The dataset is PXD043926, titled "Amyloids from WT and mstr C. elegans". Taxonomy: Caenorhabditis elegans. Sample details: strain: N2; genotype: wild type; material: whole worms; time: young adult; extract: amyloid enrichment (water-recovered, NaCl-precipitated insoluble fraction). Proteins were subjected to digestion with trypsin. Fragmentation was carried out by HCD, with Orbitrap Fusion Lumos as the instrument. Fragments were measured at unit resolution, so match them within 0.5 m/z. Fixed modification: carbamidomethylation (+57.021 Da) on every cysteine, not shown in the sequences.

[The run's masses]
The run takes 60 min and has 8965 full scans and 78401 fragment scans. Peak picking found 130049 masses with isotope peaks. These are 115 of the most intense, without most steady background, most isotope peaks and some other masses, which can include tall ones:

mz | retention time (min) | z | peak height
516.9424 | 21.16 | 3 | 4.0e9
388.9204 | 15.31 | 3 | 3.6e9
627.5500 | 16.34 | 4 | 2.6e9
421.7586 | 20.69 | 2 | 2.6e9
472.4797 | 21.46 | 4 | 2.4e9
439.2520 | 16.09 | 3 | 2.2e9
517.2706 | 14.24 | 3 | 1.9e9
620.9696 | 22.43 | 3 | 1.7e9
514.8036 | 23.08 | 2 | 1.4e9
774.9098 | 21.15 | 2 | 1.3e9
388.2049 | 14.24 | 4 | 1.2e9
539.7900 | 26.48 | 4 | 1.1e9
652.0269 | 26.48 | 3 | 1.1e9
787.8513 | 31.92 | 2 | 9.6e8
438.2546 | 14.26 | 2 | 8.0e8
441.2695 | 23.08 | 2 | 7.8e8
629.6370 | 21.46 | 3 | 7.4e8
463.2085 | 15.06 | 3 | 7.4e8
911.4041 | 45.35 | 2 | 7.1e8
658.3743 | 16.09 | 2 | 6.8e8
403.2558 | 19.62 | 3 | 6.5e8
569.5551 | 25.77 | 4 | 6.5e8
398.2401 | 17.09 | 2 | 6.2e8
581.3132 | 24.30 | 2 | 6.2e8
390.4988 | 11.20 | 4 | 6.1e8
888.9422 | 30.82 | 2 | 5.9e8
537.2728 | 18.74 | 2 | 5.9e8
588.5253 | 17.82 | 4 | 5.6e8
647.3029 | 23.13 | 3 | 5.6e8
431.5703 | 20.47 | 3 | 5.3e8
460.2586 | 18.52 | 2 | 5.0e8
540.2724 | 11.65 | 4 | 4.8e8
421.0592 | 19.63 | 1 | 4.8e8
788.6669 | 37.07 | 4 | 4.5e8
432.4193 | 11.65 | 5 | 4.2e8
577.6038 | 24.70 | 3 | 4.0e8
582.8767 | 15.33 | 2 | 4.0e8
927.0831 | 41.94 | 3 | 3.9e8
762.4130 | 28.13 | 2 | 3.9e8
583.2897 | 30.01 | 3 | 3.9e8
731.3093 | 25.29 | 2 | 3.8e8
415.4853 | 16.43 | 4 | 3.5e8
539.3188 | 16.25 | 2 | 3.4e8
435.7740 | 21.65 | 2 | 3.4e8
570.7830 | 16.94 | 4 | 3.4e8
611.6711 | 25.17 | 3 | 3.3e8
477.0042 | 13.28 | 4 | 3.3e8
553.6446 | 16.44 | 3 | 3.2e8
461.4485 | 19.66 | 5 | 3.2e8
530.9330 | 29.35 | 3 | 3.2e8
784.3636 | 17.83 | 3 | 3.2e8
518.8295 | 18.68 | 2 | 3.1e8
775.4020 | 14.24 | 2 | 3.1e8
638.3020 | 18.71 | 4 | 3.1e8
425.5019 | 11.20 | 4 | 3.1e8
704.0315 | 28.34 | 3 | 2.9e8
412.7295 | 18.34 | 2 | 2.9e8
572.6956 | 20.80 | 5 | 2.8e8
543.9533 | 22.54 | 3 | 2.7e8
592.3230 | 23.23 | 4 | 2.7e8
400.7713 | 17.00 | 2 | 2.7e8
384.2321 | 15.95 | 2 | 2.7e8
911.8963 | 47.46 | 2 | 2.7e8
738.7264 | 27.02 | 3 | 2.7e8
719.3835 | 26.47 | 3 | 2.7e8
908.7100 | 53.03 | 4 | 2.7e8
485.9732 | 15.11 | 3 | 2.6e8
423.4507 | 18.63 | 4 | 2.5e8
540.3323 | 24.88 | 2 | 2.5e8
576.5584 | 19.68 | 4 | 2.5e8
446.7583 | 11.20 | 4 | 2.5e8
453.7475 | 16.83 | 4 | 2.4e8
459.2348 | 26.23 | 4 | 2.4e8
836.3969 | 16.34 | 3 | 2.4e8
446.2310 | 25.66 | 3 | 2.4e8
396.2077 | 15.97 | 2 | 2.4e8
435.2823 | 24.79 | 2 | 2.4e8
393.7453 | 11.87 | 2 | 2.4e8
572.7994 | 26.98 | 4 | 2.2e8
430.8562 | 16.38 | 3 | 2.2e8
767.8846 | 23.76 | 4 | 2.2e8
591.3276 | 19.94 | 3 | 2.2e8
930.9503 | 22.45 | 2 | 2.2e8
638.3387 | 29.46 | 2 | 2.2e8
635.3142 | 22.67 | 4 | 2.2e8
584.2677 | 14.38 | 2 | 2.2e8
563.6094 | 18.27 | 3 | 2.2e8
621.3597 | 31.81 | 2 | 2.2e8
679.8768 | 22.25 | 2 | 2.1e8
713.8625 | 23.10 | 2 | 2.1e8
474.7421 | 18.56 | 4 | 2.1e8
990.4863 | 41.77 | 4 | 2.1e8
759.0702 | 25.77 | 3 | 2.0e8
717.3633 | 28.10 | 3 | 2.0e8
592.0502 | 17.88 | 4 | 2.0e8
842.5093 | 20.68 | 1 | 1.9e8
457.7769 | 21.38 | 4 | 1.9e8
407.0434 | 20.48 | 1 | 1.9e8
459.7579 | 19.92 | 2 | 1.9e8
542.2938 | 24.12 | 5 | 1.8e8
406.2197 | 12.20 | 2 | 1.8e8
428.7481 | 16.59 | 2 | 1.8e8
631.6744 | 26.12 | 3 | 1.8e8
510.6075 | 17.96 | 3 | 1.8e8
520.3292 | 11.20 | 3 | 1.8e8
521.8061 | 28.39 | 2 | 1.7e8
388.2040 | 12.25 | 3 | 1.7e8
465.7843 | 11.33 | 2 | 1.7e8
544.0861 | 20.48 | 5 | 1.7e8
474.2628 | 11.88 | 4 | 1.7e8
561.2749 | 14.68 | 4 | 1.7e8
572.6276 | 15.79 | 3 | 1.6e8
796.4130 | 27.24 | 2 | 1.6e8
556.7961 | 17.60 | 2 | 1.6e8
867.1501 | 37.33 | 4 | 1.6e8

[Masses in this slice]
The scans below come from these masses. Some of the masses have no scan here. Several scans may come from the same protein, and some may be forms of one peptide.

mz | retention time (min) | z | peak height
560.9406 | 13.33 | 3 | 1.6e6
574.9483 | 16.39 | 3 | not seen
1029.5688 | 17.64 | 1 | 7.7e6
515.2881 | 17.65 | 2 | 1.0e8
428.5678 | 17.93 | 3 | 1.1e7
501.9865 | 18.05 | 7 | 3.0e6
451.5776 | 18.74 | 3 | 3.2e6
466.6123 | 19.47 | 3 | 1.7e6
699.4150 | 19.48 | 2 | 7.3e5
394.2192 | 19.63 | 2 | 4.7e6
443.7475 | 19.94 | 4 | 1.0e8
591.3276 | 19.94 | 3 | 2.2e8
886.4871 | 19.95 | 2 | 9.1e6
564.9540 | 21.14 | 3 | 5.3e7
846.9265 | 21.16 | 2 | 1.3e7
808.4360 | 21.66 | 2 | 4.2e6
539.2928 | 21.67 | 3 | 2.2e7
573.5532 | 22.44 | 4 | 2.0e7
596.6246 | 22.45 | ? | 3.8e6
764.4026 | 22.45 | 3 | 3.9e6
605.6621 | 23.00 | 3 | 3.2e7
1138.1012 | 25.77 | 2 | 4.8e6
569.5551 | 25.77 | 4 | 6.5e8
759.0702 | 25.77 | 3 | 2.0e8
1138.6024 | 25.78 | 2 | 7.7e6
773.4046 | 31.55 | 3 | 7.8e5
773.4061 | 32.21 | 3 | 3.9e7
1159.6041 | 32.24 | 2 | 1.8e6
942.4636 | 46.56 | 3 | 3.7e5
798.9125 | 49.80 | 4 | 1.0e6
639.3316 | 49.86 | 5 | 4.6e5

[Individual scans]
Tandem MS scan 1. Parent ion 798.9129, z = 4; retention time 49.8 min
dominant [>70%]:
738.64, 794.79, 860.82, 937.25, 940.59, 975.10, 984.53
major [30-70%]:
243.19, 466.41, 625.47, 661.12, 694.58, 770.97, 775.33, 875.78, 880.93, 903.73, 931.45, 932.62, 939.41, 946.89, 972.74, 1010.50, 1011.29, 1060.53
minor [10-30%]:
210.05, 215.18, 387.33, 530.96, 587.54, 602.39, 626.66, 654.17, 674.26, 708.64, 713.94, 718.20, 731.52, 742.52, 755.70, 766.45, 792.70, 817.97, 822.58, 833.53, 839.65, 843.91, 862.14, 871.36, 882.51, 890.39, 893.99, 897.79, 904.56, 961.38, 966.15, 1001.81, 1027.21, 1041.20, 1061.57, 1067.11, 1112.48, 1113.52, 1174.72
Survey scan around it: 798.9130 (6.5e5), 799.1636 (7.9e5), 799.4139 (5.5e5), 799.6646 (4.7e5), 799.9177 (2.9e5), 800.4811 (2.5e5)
ID: LEIEKEELQHALDEAEAALEAEESKVLR [near certain]
Annotated peaks:
* 215.18 = a2
* 243.19 = b2
* 387.33 = y3
* 466.41 = y8^2+
* 530.96 = y9^2+
* 587.54 = y10^2+ or y16^3+
* 602.39 = y5
* 625.47 = b10^2+ or y17^3+
* 661.12 = b11^2+
* 674.26 = b18^3+
* 694.58 = y19^3+
* 731.52 = y6
* 742.52 = b6
* 794.79 = precursor-H2O^4+
* 817.97 = y22^3+
* 839.65 = b14^2+
* 860.82 = y23^3+ or y7
* 871.36 = b7
* 880.93 = y16^2+
* 903.73 = y24^3+
* 931.45 = y8
* 932.62 = y8 isotope
* 937.25 = y17^2+
* 939.41 = b16^2+
* 946.89 = y25^3+
* 966.15 = b17-H2O^2+
* 972.74 = y18^2+
* 975.10 = b17^2+
* 984.53 = b8
* 1010.50 = b18^2+
* 1041.20 = y19^2+
* 1060.53 = y9
* 1061.57 = y9 isotope
* 1067.11 = b19^2+
* 1112.48 = b9

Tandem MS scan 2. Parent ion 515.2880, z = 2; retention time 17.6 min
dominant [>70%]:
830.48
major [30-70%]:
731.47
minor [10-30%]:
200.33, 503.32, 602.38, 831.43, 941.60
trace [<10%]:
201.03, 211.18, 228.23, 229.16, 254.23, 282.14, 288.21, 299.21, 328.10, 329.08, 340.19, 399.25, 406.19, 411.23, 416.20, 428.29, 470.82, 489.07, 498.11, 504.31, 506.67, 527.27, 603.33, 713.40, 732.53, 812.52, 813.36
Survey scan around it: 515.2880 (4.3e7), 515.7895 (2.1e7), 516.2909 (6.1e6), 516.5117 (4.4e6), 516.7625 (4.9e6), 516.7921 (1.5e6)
ID: AQVEVSQIR [near certain]
Annotated peaks:
* 282.14 = b3-NH3
* 288.21 = y2
* 299.21 = b3
* 411.23 = b4-NH3
* 416.20 = y3
* 428.29 = b4
* 470.82 = y8-H2O^2+
* 503.32 = y4
* 504.31 = y4 isotope
* 527.27 = b5
* 602.38 = y5
* 603.33 = y5 isotope
* 713.40 = y6-H2O
* 731.47 = y6
* 732.53 = y6 isotope
* 812.52 = y7-H2O
* 813.36 = y7-H2O isotope
* 830.48 = y7
* 831.43 = y7 isotope
* 941.60 = y8-NH3

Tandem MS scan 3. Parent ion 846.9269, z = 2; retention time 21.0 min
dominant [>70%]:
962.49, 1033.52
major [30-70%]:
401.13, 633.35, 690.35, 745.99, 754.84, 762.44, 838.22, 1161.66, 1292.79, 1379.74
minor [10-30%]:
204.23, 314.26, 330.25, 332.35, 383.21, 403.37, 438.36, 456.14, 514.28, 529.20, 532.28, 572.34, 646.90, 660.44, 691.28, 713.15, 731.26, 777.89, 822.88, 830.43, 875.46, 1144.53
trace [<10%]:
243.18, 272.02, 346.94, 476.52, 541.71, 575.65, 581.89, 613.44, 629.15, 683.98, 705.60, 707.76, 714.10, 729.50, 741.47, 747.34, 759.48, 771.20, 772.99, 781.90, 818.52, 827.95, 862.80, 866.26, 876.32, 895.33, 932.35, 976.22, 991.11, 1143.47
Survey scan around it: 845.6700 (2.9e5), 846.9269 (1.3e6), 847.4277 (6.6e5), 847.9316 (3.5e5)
ID: ALESMQASLETEAKGK [near certain]
Annotated peaks:
* 204.23 = y2
* 314.26 = b3
* 332.35 = y3
* 383.21 = b4-H2O
* 401.13 = b4
* 403.37 = y4
* 438.36 = y8^2+
* 514.28 = b5-H2O
* 532.28 = b5 or y5
* 633.35 = y6
* 646.90 = y12^2+
* 660.44 = b6
* 690.35 = y13^2+
* 731.26 = b7
* 754.84 = y14^2+
* 762.44 = y7
* 818.52 = b8
* 838.22 = precursor-H2O^2+
* 875.46 = y8
* 876.32 = y8 isotope
* 962.49 = y9
* 1033.52 = y10
* 1143.47 = b11-H2O or y11-H2O
* 1144.53 = b11-NH3 or y11-NH3
* 1161.66 = y11
* 1292.79 = y12
* 1379.74 = y13

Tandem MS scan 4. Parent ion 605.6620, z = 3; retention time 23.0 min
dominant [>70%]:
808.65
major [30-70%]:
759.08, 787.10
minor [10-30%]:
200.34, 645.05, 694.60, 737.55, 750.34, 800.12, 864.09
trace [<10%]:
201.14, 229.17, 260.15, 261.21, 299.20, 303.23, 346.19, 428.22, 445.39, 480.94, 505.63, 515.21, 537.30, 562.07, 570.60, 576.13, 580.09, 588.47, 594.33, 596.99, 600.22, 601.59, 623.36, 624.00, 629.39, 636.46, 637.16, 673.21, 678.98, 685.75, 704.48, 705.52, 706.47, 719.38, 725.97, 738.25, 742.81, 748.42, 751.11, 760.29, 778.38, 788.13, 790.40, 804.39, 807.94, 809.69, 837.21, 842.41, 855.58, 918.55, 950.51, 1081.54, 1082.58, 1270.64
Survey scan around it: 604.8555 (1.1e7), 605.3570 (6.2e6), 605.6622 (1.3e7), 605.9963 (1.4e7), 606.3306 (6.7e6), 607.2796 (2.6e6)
ID: AQVEVSQIRSEIEK[+43.0058]R [likely]
Annotated peaks:
* 200.34 = b2
* 299.20 = b3
* 346.19 = y2
* 588.47 = y4
* 601.59 = y9^2+
* 645.05 = y10^2+
* 694.60 = y11^2+
* 750.34 = y12-H2O^2+ or y12-NH3^2+
* 759.08 = y12^2+
* 804.39 = y6
* 808.65 = y13^2+
* 855.58 = b8

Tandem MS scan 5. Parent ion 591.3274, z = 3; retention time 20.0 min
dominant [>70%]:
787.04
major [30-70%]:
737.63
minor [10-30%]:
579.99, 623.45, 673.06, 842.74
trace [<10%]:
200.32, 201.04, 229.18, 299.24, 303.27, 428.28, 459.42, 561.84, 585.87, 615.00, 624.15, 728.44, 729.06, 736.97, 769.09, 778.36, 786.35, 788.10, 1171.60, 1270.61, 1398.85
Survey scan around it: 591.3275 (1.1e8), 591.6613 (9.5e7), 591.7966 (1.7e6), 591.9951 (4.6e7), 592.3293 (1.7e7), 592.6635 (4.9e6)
ID: AQVEVSQIRSEIEKR [near certain]
Annotated peaks:
* 200.32 = b2
* 299.24 = b3
* 303.27 = y2
* 428.28 = b4
* 561.84 = y14-H2O^3+
* 579.99 = y9^2+
* 623.45 = y10^2+
* 673.06 = y11^2+
* 728.44 = y12-H2O^2+
* 737.63 = y12^2+
* 787.04 = y13^2+

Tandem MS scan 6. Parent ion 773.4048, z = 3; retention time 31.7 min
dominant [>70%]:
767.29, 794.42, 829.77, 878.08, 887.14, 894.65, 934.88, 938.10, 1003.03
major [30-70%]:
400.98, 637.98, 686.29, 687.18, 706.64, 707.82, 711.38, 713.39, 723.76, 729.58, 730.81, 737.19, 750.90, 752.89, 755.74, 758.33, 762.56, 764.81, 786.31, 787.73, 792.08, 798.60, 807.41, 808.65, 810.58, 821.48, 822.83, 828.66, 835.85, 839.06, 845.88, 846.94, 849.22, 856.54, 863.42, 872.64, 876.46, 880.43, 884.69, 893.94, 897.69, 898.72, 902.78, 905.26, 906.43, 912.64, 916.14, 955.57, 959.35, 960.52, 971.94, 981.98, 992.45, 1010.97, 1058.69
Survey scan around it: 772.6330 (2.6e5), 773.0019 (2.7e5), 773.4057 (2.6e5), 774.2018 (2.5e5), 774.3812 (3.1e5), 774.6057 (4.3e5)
ID: ALESMQASLETEAK[+43.0058]GKAELLR [likely]; ALESMQASLETEAKGK[+43.0058]AELLR [long shot]
Annotated peaks (top candidate):
* 729.58 = y6
* 750.90 = y13^2+
* 794.42 = y14^2+
* 893.94 = y16^2+
* 1003.03 = y18^2+

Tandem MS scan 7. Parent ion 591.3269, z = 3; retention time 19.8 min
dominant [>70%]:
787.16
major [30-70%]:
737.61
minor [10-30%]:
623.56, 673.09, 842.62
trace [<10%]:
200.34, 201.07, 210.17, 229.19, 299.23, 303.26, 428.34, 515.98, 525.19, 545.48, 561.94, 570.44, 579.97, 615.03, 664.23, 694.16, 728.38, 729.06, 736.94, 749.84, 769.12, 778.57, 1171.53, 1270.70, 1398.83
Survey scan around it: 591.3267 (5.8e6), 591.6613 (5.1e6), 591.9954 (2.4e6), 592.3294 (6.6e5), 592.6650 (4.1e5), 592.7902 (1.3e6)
Same precursor as scan 5 and at about the same time. Recurring here: that scan's b3, b4, y2, y9^2+, y10^2+, y11^2+, y12^2+ and y13^2+.
ID: AQVEVSQIRSEIEKR [near certain]
Annotated peaks:
* 200.34 = b2
* 299.23 = b3
* 303.26 = y2
* 428.34 = b4
* 515.98 = y8^2+
* 561.94 = y14-H2O^3+
* 579.97 = y9^2+
* 623.56 = y10^2+
* 673.09 = y11^2+
* 728.38 = y12-H2O^2+
* 737.61 = y12^2+
* 787.16 = y13^2+

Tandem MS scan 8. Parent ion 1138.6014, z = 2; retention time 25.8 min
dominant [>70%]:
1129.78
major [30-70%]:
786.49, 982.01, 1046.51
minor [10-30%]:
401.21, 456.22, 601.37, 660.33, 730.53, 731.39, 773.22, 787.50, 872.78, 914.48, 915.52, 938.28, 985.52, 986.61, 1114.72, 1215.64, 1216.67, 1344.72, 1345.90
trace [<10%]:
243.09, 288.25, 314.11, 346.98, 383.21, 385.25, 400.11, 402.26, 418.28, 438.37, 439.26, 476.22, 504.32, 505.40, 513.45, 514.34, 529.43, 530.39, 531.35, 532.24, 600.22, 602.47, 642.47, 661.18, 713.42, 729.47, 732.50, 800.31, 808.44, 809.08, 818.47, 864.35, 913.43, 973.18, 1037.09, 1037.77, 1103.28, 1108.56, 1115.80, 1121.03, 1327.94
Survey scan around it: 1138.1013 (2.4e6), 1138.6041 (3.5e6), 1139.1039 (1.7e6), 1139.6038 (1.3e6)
ID: ALESMQASLETEAKGKAELLR via the M+1 peak [near certain]
Annotated peaks:
* 288.25 = y2
* 314.11 = b3
* 383.21 = b4-H2O
* 401.21 = b4 or y3
* 504.32 = a5
* 514.34 = b5-H2O
* 532.24 = b5
* 601.37 = y5
* 602.47 = y5 isotope
* 660.33 = b6
* 661.18 = b6 isotope
* 713.42 = b7-H2O
* 729.47 = y6
* 731.39 = b7
* 732.50 = b7 isotope
* 773.22 = y14^2+
* 786.49 = y7
* 787.50 = y7 isotope
* 800.31 = b8-H2O
* 808.44 = y15^2+
* 818.47 = b8
* 872.78 = y16^2+
* 913.43 = b9-H2O
* 914.48 = y8 or b9-NH3
* 938.28 = y17^2+ or b18^2+
* 982.01 = y18^2+
* 985.52 = y9
* 1046.51 = y19^2+
* 1114.72 = y10
* 1115.80 = y10 isotope
* 1215.64 = y11
* 1344.72 = y12

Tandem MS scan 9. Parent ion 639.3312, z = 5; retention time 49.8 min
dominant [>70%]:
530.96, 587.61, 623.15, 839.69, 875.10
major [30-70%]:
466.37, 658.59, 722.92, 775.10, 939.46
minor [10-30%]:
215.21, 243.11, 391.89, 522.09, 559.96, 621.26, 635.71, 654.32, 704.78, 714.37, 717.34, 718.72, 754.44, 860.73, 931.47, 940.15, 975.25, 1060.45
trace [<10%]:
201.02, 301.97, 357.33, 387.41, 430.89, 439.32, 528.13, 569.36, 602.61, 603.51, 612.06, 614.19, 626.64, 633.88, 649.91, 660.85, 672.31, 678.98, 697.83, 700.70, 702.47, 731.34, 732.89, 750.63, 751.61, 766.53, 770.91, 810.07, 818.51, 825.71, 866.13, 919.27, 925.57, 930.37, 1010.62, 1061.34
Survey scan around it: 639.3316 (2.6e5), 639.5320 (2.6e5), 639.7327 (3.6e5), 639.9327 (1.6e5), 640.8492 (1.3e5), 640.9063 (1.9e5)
Same neutral mass as scan 1, at another charge and at about the same time. Recurring here: scan 1's b18^2+, y3, y5, y6, y8, y8^2+, y9 and y9^2+.
ID: LEIEKEELQHALDEAEAALEAEESKVLR [near certain]
Annotated peaks:
* 215.21 = a2
* 243.11 = b2
* 301.97 = y5^2+
* 387.41 = y3
* 430.89 = y7^2+
* 466.37 = y8^2+
* 530.96 = y9^2+
* 587.61 = y16^3+ or y10^2+
* 602.61 = y5
* 623.15 = y11^2+
* 635.71 = precursor-H2O^5+
* 658.59 = y12^2+
* 660.85 = b11^2+
* 714.37 = y6-NH3 or a6
* 717.34 = b12^2+
* 722.92 = y13^2+
* 731.34 = y6
* 775.10 = b13^2+ or y21^3+
* 839.69 = b14^2+
* 866.13 = b15-H2O^2+
* 875.10 = b15^2+
* 931.47 = y8
* 939.46 = b16^2+
* 975.25 = b17^2+
* 1010.62 = b18^2+
* 1060.45 = y9
* 1061.34 = y9 isotope

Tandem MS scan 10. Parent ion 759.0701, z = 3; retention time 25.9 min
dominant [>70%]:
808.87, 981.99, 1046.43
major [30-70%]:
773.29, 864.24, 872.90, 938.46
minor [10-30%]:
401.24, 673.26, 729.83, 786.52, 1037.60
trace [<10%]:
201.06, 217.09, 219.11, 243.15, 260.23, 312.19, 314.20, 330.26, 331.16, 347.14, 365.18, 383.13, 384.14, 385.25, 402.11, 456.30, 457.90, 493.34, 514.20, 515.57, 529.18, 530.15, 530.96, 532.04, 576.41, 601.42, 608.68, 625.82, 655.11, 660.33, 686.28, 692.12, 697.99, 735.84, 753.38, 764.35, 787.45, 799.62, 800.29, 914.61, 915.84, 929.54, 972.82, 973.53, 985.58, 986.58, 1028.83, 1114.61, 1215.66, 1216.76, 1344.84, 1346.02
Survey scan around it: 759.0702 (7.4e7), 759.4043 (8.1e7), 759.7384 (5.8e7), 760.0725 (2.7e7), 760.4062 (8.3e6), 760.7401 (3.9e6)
Against scan 3, this peptide measures about 582.35 Da heavier. The peaks in common include that scan's b3 and b6. Shifted by that mass, divided by the ion's charge: scan 3's y2 to 786.52 (y7 here), y3 to 914.61 (y8 here), y6 to 1215.66 (y11 here), y7 to 1344.84 (y12 here), y13^2+ to 981.99 (y18^2+ here).
ID: ALESMQASLETEAKGKAELLR [near certain]
Annotated peaks:
* 314.20 = b3
* 401.24 = b4 or y3
* 457.90 = y8^2+
* 493.34 = y9^2+
* 601.42 = y5
* 660.33 = b6
* 673.26 = y12^2+
* 692.12 = y19-H2O^3+ or y19-NH3^3+
* 773.29 = y14^2+
* 786.52 = y7
* 787.45 = y7 isotope
* 808.87 = y15^2+
* 872.90 = y16^2+
* 914.61 = y8
* 938.46 = b18^2+ or y17^2+
* 981.99 = y18^2+
* 1046.43 = y19^2+
* 1114.61 = y10
* 1215.66 = y11
* 1216.76 = y11 isotope
* 1344.84 = y12
* 1346.02 = y12 isotope

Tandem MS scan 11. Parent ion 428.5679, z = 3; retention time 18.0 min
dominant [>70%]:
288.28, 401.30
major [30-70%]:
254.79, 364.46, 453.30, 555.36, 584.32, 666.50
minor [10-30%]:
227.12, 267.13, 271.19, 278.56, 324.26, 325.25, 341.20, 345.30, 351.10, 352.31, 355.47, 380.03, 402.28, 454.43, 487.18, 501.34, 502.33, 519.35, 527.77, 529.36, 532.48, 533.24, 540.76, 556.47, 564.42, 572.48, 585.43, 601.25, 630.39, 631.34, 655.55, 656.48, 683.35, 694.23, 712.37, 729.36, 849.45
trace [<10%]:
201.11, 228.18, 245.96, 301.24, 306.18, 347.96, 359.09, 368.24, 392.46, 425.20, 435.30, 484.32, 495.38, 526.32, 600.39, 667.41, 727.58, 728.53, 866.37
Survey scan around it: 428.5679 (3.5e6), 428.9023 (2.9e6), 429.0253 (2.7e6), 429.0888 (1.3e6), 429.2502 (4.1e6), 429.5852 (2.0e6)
ID: SVHEMQK[+43.0058]IIR [very likely]
Annotated peaks:
* 288.28 = y2
* 306.18 = b3-H2O
* 324.26 = b3
* 347.96 = b6-H2O^2+
* 401.30 = y3
* 402.28 = y3 isotope
* 425.20 = a4
* 435.30 = b4-H2O
* 453.30 = b4
* 454.43 = b4 isotope
* 555.36 = b9^2+
* 572.48 = y4
* 584.32 = b5
* 585.43 = b5 isotope
* 712.37 = b6

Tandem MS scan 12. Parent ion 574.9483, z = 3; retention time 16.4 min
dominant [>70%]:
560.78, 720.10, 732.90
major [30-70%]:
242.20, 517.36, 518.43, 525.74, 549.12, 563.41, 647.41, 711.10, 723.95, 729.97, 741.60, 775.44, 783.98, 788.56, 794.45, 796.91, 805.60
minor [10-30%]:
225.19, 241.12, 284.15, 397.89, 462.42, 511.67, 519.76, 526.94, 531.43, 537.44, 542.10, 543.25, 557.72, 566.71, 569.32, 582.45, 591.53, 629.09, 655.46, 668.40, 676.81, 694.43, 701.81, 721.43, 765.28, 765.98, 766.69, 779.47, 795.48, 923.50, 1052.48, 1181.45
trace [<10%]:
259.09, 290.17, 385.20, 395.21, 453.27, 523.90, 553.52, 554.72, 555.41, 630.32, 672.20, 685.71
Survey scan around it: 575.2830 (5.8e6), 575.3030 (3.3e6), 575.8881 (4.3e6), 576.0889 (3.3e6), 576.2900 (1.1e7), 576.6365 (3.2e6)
ID: IQEK[+43.0058]EEEFENTRK [toss-up]; LQEK[+43.0058]EEEFENTRK [long shot]
Annotated peaks (top candidate):
* 225.19 = b2-NH3
* 242.20 = b2
* 397.89 = y6^2+
* 462.42 = y7^2+
* 537.44 = y12^3+
* 569.32 = precursor-H2O^3+
* 591.53 = y9^2+
* 647.41 = y5
* 676.81 = y10^2+
* 701.81 = b11-H2O^2+
* 711.10 = b11^2+
* 741.60 = y11^2+
* 794.45 = y6
* 795.48 = y6 isotope
* 805.60 = y12^2+
* 923.50 = y7
* 1052.48 = y8
* 1181.45 = y9

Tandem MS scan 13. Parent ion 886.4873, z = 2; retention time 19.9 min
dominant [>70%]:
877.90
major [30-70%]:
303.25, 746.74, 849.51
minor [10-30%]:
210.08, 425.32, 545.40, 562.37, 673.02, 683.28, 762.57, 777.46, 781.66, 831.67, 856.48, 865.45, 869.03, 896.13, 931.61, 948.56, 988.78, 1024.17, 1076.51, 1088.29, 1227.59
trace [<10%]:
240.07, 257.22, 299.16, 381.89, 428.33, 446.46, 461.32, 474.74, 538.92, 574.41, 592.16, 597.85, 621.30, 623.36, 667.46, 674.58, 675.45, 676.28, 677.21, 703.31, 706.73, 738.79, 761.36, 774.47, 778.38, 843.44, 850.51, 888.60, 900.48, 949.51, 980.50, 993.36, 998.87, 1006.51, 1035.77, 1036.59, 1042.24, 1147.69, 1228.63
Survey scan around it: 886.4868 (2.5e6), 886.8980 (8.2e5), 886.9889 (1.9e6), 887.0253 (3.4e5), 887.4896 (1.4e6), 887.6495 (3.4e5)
The same neutral mass as scan 5, at another charge and at about the same time. Shared peaks include scan 5's b3, b4, y2, y10^2+ and y11^2+.
ID: AQVEVSQIRSEIEKR [near certain]
Annotated peaks:
* 299.16 = b3
* 303.25 = y2
* 428.33 = b4
* 545.40 = y4
* 623.36 = y10^2+
* 673.02 = y11^2+
* 674.58 = y5
* 761.36 = y6
* 877.90 = precursor-H2O^2+
* 900.48 = y7-NH3
* 1227.59 = b11

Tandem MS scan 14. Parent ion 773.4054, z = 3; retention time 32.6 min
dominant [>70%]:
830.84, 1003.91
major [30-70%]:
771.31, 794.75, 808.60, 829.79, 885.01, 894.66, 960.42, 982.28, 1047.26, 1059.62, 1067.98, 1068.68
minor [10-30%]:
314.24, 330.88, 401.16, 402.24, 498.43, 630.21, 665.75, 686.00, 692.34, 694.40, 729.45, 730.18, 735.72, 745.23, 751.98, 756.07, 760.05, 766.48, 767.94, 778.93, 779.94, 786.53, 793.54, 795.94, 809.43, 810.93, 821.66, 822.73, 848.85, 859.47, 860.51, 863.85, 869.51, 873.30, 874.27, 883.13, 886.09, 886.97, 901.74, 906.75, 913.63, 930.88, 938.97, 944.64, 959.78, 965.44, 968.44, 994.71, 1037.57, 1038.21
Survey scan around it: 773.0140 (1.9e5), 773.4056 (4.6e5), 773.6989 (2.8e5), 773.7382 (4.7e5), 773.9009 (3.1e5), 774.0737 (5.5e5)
ID: no reliable match

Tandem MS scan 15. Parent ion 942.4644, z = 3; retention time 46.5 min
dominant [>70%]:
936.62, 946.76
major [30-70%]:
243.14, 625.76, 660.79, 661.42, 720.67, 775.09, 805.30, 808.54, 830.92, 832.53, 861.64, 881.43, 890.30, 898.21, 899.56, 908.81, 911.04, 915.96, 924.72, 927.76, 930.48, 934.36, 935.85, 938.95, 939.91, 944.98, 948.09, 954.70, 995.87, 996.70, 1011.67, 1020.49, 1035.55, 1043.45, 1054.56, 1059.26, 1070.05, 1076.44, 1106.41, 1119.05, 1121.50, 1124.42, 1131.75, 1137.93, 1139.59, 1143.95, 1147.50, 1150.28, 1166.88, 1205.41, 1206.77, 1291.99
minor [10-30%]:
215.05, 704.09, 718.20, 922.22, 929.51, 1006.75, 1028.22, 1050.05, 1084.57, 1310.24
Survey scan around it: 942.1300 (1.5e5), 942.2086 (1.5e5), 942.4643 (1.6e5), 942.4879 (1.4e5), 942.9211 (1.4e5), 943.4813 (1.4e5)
ID: LEIEKEELQHALDEAEAALEAEESK via the M+1 peak [toss-up]
Annotated peaks:
* 215.05 = a2
* 243.14 = b2
* 775.09 = b13^2+
* 805.30 = y7
* 861.64 = y23^3+
* 929.51 = y9-H2O
* 939.91 = b16^2+
* 1076.44 = y10
* 1084.57 = a9
* 1106.41 = y20^2+
* 1131.75 = b20^2+
* 1147.50 = y11
* 1291.99 = y23^2+

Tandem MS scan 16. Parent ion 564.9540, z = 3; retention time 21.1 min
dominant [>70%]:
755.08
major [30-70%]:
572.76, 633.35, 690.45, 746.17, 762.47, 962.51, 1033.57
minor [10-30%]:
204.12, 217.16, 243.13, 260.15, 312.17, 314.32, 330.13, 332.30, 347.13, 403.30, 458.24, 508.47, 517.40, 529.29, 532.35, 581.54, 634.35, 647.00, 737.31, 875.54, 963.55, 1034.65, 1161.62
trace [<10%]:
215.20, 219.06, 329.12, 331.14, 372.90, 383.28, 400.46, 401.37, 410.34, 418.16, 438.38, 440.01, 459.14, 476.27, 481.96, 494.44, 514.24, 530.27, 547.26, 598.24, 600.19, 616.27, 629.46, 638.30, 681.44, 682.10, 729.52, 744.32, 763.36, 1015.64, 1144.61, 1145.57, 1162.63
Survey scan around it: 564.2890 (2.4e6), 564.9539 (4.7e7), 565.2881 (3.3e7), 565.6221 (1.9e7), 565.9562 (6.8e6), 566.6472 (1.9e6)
Same neutral mass as scan 3, at another charge and at about the same time. Shared peaks include that scan's y7, y8, y8^2+, y9, y10, y12^2+, y13^2+ and y14^2+.
ID: ALESMQASLETEAKGK [near certain]
Annotated peaks:
* 204.12 = y2
* 314.32 = b3 or y3-H2O
* 332.30 = y3
* 383.28 = b4-H2O
* 403.30 = y4
* 438.38 = y8^2+
* 481.96 = y9^2+
* 508.47 = y10-H2O^2+
* 517.40 = y10^2+
* 532.35 = y5
* 581.54 = y11^2+ or b11^2+
* 633.35 = y6
* 634.35 = y6 isotope
* 647.00 = y12^2+
* 681.44 = b13^2+ or y13-H2O^2+
* 690.45 = y13^2+
* 755.08 = y14^2+
* 762.47 = y7
* 763.36 = y7 isotope
* 875.54 = y8
* 962.51 = y9
* 963.55 = y9 isotope
* 1015.64 = y10-H2O
* 1033.57 = y10
* 1034.65 = y10 isotope
* 1144.61 = y11-NH3 or b11-NH3
* 1161.62 = y11 or b11

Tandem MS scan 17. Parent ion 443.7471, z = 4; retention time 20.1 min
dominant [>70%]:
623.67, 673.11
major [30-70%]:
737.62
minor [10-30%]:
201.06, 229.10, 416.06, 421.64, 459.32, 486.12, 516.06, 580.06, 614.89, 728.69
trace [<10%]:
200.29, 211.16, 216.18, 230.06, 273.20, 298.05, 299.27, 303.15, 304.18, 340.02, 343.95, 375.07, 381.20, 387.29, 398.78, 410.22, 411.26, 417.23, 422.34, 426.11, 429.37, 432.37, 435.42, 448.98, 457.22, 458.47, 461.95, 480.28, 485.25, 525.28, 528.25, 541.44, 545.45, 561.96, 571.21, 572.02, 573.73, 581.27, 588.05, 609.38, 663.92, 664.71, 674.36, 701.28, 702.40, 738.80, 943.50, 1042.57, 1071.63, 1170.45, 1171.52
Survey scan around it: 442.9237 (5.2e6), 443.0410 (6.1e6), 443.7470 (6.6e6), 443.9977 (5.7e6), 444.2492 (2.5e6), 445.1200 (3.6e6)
Same neutral mass as scan 7, in a different charge state and at about the same time. Shared peaks include scan 7's b2, b3, y2, y8^2+, y9^2+, y10^2+, y11^2+ and y12^2+.
ID: AQVEVSQIRSEIEKR [near certain]
Annotated peaks:
* 200.29 = b2
* 299.27 = b3
* 303.15 = y2
* 416.06 = y10^3+
* 432.37 = y3
* 459.32 = y7^2+
* 486.12 = y12-H2O^3+
* 516.06 = y8^2+
* 545.45 = y4
* 561.96 = y14-H2O^3+
* 580.06 = y9^2+
* 623.67 = y10^2+
* 673.11 = y11^2+
* 728.69 = y12-H2O^2+
* 737.62 = y12^2+

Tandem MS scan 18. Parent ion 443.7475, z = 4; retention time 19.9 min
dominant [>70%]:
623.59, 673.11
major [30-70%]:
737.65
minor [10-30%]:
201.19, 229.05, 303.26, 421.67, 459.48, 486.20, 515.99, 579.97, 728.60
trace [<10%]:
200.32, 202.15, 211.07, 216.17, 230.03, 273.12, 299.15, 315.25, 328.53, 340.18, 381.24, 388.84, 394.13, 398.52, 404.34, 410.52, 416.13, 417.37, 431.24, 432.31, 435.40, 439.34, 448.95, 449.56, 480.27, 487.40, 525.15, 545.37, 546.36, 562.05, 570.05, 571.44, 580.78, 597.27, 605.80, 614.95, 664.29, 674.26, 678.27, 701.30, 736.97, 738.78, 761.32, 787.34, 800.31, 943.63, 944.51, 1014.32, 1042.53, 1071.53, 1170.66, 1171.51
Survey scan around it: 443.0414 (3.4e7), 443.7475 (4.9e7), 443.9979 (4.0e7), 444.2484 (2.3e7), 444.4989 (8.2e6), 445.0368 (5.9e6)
The same neutral mass as scan 5, in a different charge state and at about the same time. The peaks in common include that scan's b2, b3, y2, y9^2+, y10^2+, y11^2+ and y12^2+.
ID: AQVEVSQIRSEIEKR [near certain]
Annotated peaks:
* 200.32 = b2
* 273.12 = y4^2+
* 299.15 = b3
* 303.26 = y2
* 416.13 = y10^3+
* 432.31 = y3
* 439.34 = precursor-H2O^4+
* 459.48 = y7^2+
* 486.20 = y12-H2O^3+
* 515.99 = y8^2+
* 545.37 = y4
* 546.36 = y4 isotope
* 562.05 = y14-H2O^3+ or y14-NH3^3+
* 579.97 = y9^2+
* 623.59 = y10^2+
* 673.11 = y11^2+
* 728.60 = y12-H2O^2+
* 737.65 = y12^2+
* 761.32 = y6

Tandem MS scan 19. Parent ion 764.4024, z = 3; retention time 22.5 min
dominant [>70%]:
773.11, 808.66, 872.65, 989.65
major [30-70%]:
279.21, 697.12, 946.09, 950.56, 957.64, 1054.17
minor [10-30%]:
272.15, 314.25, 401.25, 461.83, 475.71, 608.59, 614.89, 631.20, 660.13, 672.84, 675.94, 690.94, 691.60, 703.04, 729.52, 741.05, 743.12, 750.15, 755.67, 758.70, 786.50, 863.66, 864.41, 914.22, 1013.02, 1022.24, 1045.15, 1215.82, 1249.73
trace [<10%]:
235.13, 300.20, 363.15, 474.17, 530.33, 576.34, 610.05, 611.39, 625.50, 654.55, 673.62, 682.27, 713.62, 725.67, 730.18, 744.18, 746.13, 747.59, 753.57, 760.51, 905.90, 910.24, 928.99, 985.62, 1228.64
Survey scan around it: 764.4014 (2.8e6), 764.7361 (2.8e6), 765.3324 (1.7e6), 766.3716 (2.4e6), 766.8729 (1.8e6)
Against scan 10, the neutral mass is about 16.00 Da heavier. Shared peaks include scan 10's y7, y8, y12^2+, y14^2+, y15^2+ and y16^2+. Moved by the same mass, divided by the ion's charge: that scan's y18^2+ to 989.65, y19^2+ to 1054.17.
ID: ALESM[+15.9949]QASLETEAKGKAELLR [near certain]
Annotated peaks:
* 401.25 = y3
* 474.17 = b9^2+
* 608.59 = y11^2+
* 631.20 = y17^3+ or b18^3+
* 660.13 = y18^3+
* 672.84 = y12^2+
* 703.04 = y19^3+
* 729.52 = y13^2+ or y6
* 730.18 = b7-NH3
* 753.57 = b14^2+
* 773.11 = y14^2+
* 786.50 = y7
* 808.66 = y15^2+
* 872.65 = y16^2+
* 914.22 = y8
* 946.09 = y17^2+ or b18^2+
* 985.62 = y9
* 989.65 = y18^2+
* 1054.17 = y19^2+

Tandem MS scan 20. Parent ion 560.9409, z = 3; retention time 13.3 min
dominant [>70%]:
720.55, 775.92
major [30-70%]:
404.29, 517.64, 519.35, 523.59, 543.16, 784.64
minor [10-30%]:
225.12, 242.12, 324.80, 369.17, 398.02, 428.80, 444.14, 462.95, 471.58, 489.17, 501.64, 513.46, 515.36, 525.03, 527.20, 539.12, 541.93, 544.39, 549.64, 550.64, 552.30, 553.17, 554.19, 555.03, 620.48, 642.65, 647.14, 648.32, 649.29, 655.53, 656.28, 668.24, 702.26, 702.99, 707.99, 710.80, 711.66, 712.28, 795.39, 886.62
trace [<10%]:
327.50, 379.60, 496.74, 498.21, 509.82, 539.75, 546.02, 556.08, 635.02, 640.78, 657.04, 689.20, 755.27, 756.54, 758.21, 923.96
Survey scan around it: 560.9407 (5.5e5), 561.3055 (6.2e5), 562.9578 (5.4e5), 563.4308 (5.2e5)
ID: IQEKEEEFEN[+0.9840]TRK [likely]; LQEKEEEFEN[+0.9840]TRK [long shot]
Annotated peaks (top candidate):
* 225.12 = b2-NH3
* 242.12 = b2
* 404.29 = y3
* 462.95 = y7^2+
* 517.64 = b8^2+
* 519.35 = y4
* 523.59 = y12^3+
* 527.20 = y8^2+
* 648.32 = y5
* 720.55 = y11^2+
* 784.64 = y12^2+
* 795.39 = y6

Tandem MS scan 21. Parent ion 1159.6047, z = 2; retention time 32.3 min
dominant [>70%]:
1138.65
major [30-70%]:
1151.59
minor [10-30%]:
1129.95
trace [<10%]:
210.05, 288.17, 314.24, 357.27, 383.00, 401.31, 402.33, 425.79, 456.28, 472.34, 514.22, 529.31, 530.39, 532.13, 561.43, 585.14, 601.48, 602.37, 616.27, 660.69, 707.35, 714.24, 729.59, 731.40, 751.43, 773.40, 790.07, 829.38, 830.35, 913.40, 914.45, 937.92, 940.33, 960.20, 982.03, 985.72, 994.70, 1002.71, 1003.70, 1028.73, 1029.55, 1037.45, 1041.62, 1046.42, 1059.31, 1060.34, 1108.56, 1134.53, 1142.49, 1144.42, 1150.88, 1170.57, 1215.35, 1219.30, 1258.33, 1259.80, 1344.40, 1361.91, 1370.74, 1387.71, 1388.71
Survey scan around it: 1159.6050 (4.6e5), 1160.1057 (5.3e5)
Against scan 3, this peptide measures about 625.36 Da heavier. Recurring here: scan 3's b3 and b7. Shifted by that mass: that scan's y4 to 1028.73 (y9 here).
ID: ALESMQASLETEAKGK[+43.0058]AELLR [toss-up]; ALESMQASLETEAK[+43.0058]GKAELLR [long shot]
Annotated peaks (top candidate):
* 288.17 = y2
* 314.24 = b3
* 514.22 = b5-H2O
* 601.48 = y5
* 714.24 = b7-NH3
* 731.40 = b7
* 914.45 = b9-NH3
* 1028.73 = y9
* 1151.59 = precursor-NH3^2+

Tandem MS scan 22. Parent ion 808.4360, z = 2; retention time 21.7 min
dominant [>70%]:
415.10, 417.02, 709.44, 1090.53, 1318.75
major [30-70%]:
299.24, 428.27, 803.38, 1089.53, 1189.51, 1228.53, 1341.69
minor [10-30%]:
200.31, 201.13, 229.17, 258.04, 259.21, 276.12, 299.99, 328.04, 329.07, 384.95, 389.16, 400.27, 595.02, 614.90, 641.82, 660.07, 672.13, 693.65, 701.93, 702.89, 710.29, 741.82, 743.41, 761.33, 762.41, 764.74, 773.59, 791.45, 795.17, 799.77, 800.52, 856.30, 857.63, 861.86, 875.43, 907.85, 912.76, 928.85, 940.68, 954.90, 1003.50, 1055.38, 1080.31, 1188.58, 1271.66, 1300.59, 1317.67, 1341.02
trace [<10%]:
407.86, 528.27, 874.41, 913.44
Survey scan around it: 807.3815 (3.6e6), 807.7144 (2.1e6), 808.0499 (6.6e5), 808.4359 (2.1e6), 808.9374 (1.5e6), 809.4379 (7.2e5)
Compared with scan 7, this peptide measures about 156.10 Da lighter. Recurring here: scan 7's b3 and b4. Moved by the same mass, divided by the ion's charge: scan 7's y11^2+ to 595.02 (y10^2+ here).
ID: AQVEVSQIRSEIEK [near certain]
Annotated peaks:
* 276.12 = y2
* 299.24 = b3
* 389.16 = y3
* 400.27 = a4
* 428.27 = b4
* 595.02 = y10^2+
* 761.33 = y6
* 874.41 = y7
* 1089.53 = y9
* 1188.58 = y10
* 1300.59 = y11-NH3
* 1317.67 = y11

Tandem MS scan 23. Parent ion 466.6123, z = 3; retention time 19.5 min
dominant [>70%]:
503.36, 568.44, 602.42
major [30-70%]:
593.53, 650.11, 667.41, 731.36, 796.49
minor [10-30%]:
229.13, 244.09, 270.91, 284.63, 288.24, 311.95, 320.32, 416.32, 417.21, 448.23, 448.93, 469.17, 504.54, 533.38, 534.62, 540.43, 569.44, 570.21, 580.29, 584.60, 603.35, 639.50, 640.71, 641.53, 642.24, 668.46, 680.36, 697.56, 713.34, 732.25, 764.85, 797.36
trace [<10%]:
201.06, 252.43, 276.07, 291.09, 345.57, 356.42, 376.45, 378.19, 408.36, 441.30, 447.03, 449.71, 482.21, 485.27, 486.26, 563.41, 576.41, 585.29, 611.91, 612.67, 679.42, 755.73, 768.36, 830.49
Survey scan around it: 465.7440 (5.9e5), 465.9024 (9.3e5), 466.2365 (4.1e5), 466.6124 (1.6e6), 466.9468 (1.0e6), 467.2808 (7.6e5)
Relative to scan 2, this peptide measures about 368.25 Da heavier. The peaks in common include that scan's y2, y3, y4, y5, y6 and y7. Shifted by that mass: scan 2's b3 to 667.41 (b6 here), b4 to 796.49 (b7 here).
ID: VLRAQVEVSQIR [near certain]
Annotated peaks:
* 252.43 = y4^2+
* 288.24 = y2
* 416.32 = y3
* 448.23 = b8^2+
* 503.36 = y4
* 504.54 = y4 isotope
* 540.43 = a5
* 568.44 = b5
* 569.44 = b5 isotope
* 593.53 = y10^2+
* 602.42 = y5
* 603.35 = y5 isotope
* 612.67 = b11^2+
* 650.11 = y11^2+
* 667.41 = b6
* 668.46 = b6 isotope
* 731.36 = y6
* 732.25 = y6 isotope
* 796.49 = b7
* 797.36 = b7 isotope
* 830.49 = y7

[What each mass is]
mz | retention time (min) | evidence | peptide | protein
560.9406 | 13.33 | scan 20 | IQEKEEEFEN[+0.9840]TRK (I or L uncertain) | unc-54 (or a close relative)
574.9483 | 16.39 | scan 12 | IQEK[+43.0058]EEEFENTRK (I or L uncertain) | unc-54 (or a close relative)
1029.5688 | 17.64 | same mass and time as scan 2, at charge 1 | AQVEVSQIR | unc-54
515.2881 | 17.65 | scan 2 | AQVEVSQIR | unc-54
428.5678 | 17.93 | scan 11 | SVHEMQK[+43.0058]IIR | unc-54
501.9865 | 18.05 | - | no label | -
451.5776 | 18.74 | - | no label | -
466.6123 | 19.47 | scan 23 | VLRAQVEVSQIR | unc-54
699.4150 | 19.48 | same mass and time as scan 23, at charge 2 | VLRAQVEVSQIR | unc-54
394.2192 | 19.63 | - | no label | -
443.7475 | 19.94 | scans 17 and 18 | AQVEVSQIRSEIEKR | unc-54
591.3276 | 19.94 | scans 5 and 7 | AQVEVSQIRSEIEKR | unc-54
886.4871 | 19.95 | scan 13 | AQVEVSQIRSEIEKR | unc-54
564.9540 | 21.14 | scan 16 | ALESMQASLETEAKGK | unc-54
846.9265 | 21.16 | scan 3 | ALESMQASLETEAKGK | unc-54
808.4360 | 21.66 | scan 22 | AQVEVSQIRSEIEK | unc-54
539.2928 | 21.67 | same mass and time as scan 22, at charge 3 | AQVEVSQIRSEIEK | unc-54
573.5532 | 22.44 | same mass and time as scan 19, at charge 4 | ALESM[+15.9949]QASLETEAKGKAELLR | unc-54
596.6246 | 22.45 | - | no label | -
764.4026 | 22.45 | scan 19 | ALESM[+15.9949]QASLETEAKGKAELLR | unc-54
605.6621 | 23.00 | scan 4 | AQVEVSQIRSEIEK[+43.0058]R (uncertain) | unc-54, if the peptide is right
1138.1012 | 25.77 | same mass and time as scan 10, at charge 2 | ALESMQASLETEAKGKAELLR | unc-54
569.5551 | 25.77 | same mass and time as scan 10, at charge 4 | ALESMQASLETEAKGKAELLR | unc-54
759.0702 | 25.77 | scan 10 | ALESMQASLETEAKGKAELLR | unc-54
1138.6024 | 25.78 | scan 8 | ALESMQASLETEAKGKAELLR via the M+1 peak | unc-54
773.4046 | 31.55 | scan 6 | ALESMQASLETEAK[+43.0058]GKAELLR (uncertain) | unc-54, if the peptide is right
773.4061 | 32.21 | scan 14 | no label | -
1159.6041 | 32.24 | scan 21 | ALESMQASLETEAKGK[+43.0058]AELLR (site uncertain) | unc-54
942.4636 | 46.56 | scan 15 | LEIEKEELQHALDEAEAALEAEESK via the M+1 peak (uncertain) | unc-54, if the peptide is right
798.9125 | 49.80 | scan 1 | LEIEKEELQHALDEAEAALEAEESKVLR | unc-54
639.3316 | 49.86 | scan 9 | LEIEKEELQHALDEAEAALEAEESKVLR | unc-54

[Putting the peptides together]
- Scans 1, 2, 3, 5, 7, 8, 9, 10, 11, 12, 13, 16, 17, 18, 19, 20, 21, 22 and 23: 9 peptides of Myosin-4 (unc-54, P02566). These scans cover residues 1531-1540, 1542-1597 and 1602-1622 of its 1963 residues. 1 of the peptides could also come from a close relative. Scans 4, 6 and 15 may belong here too.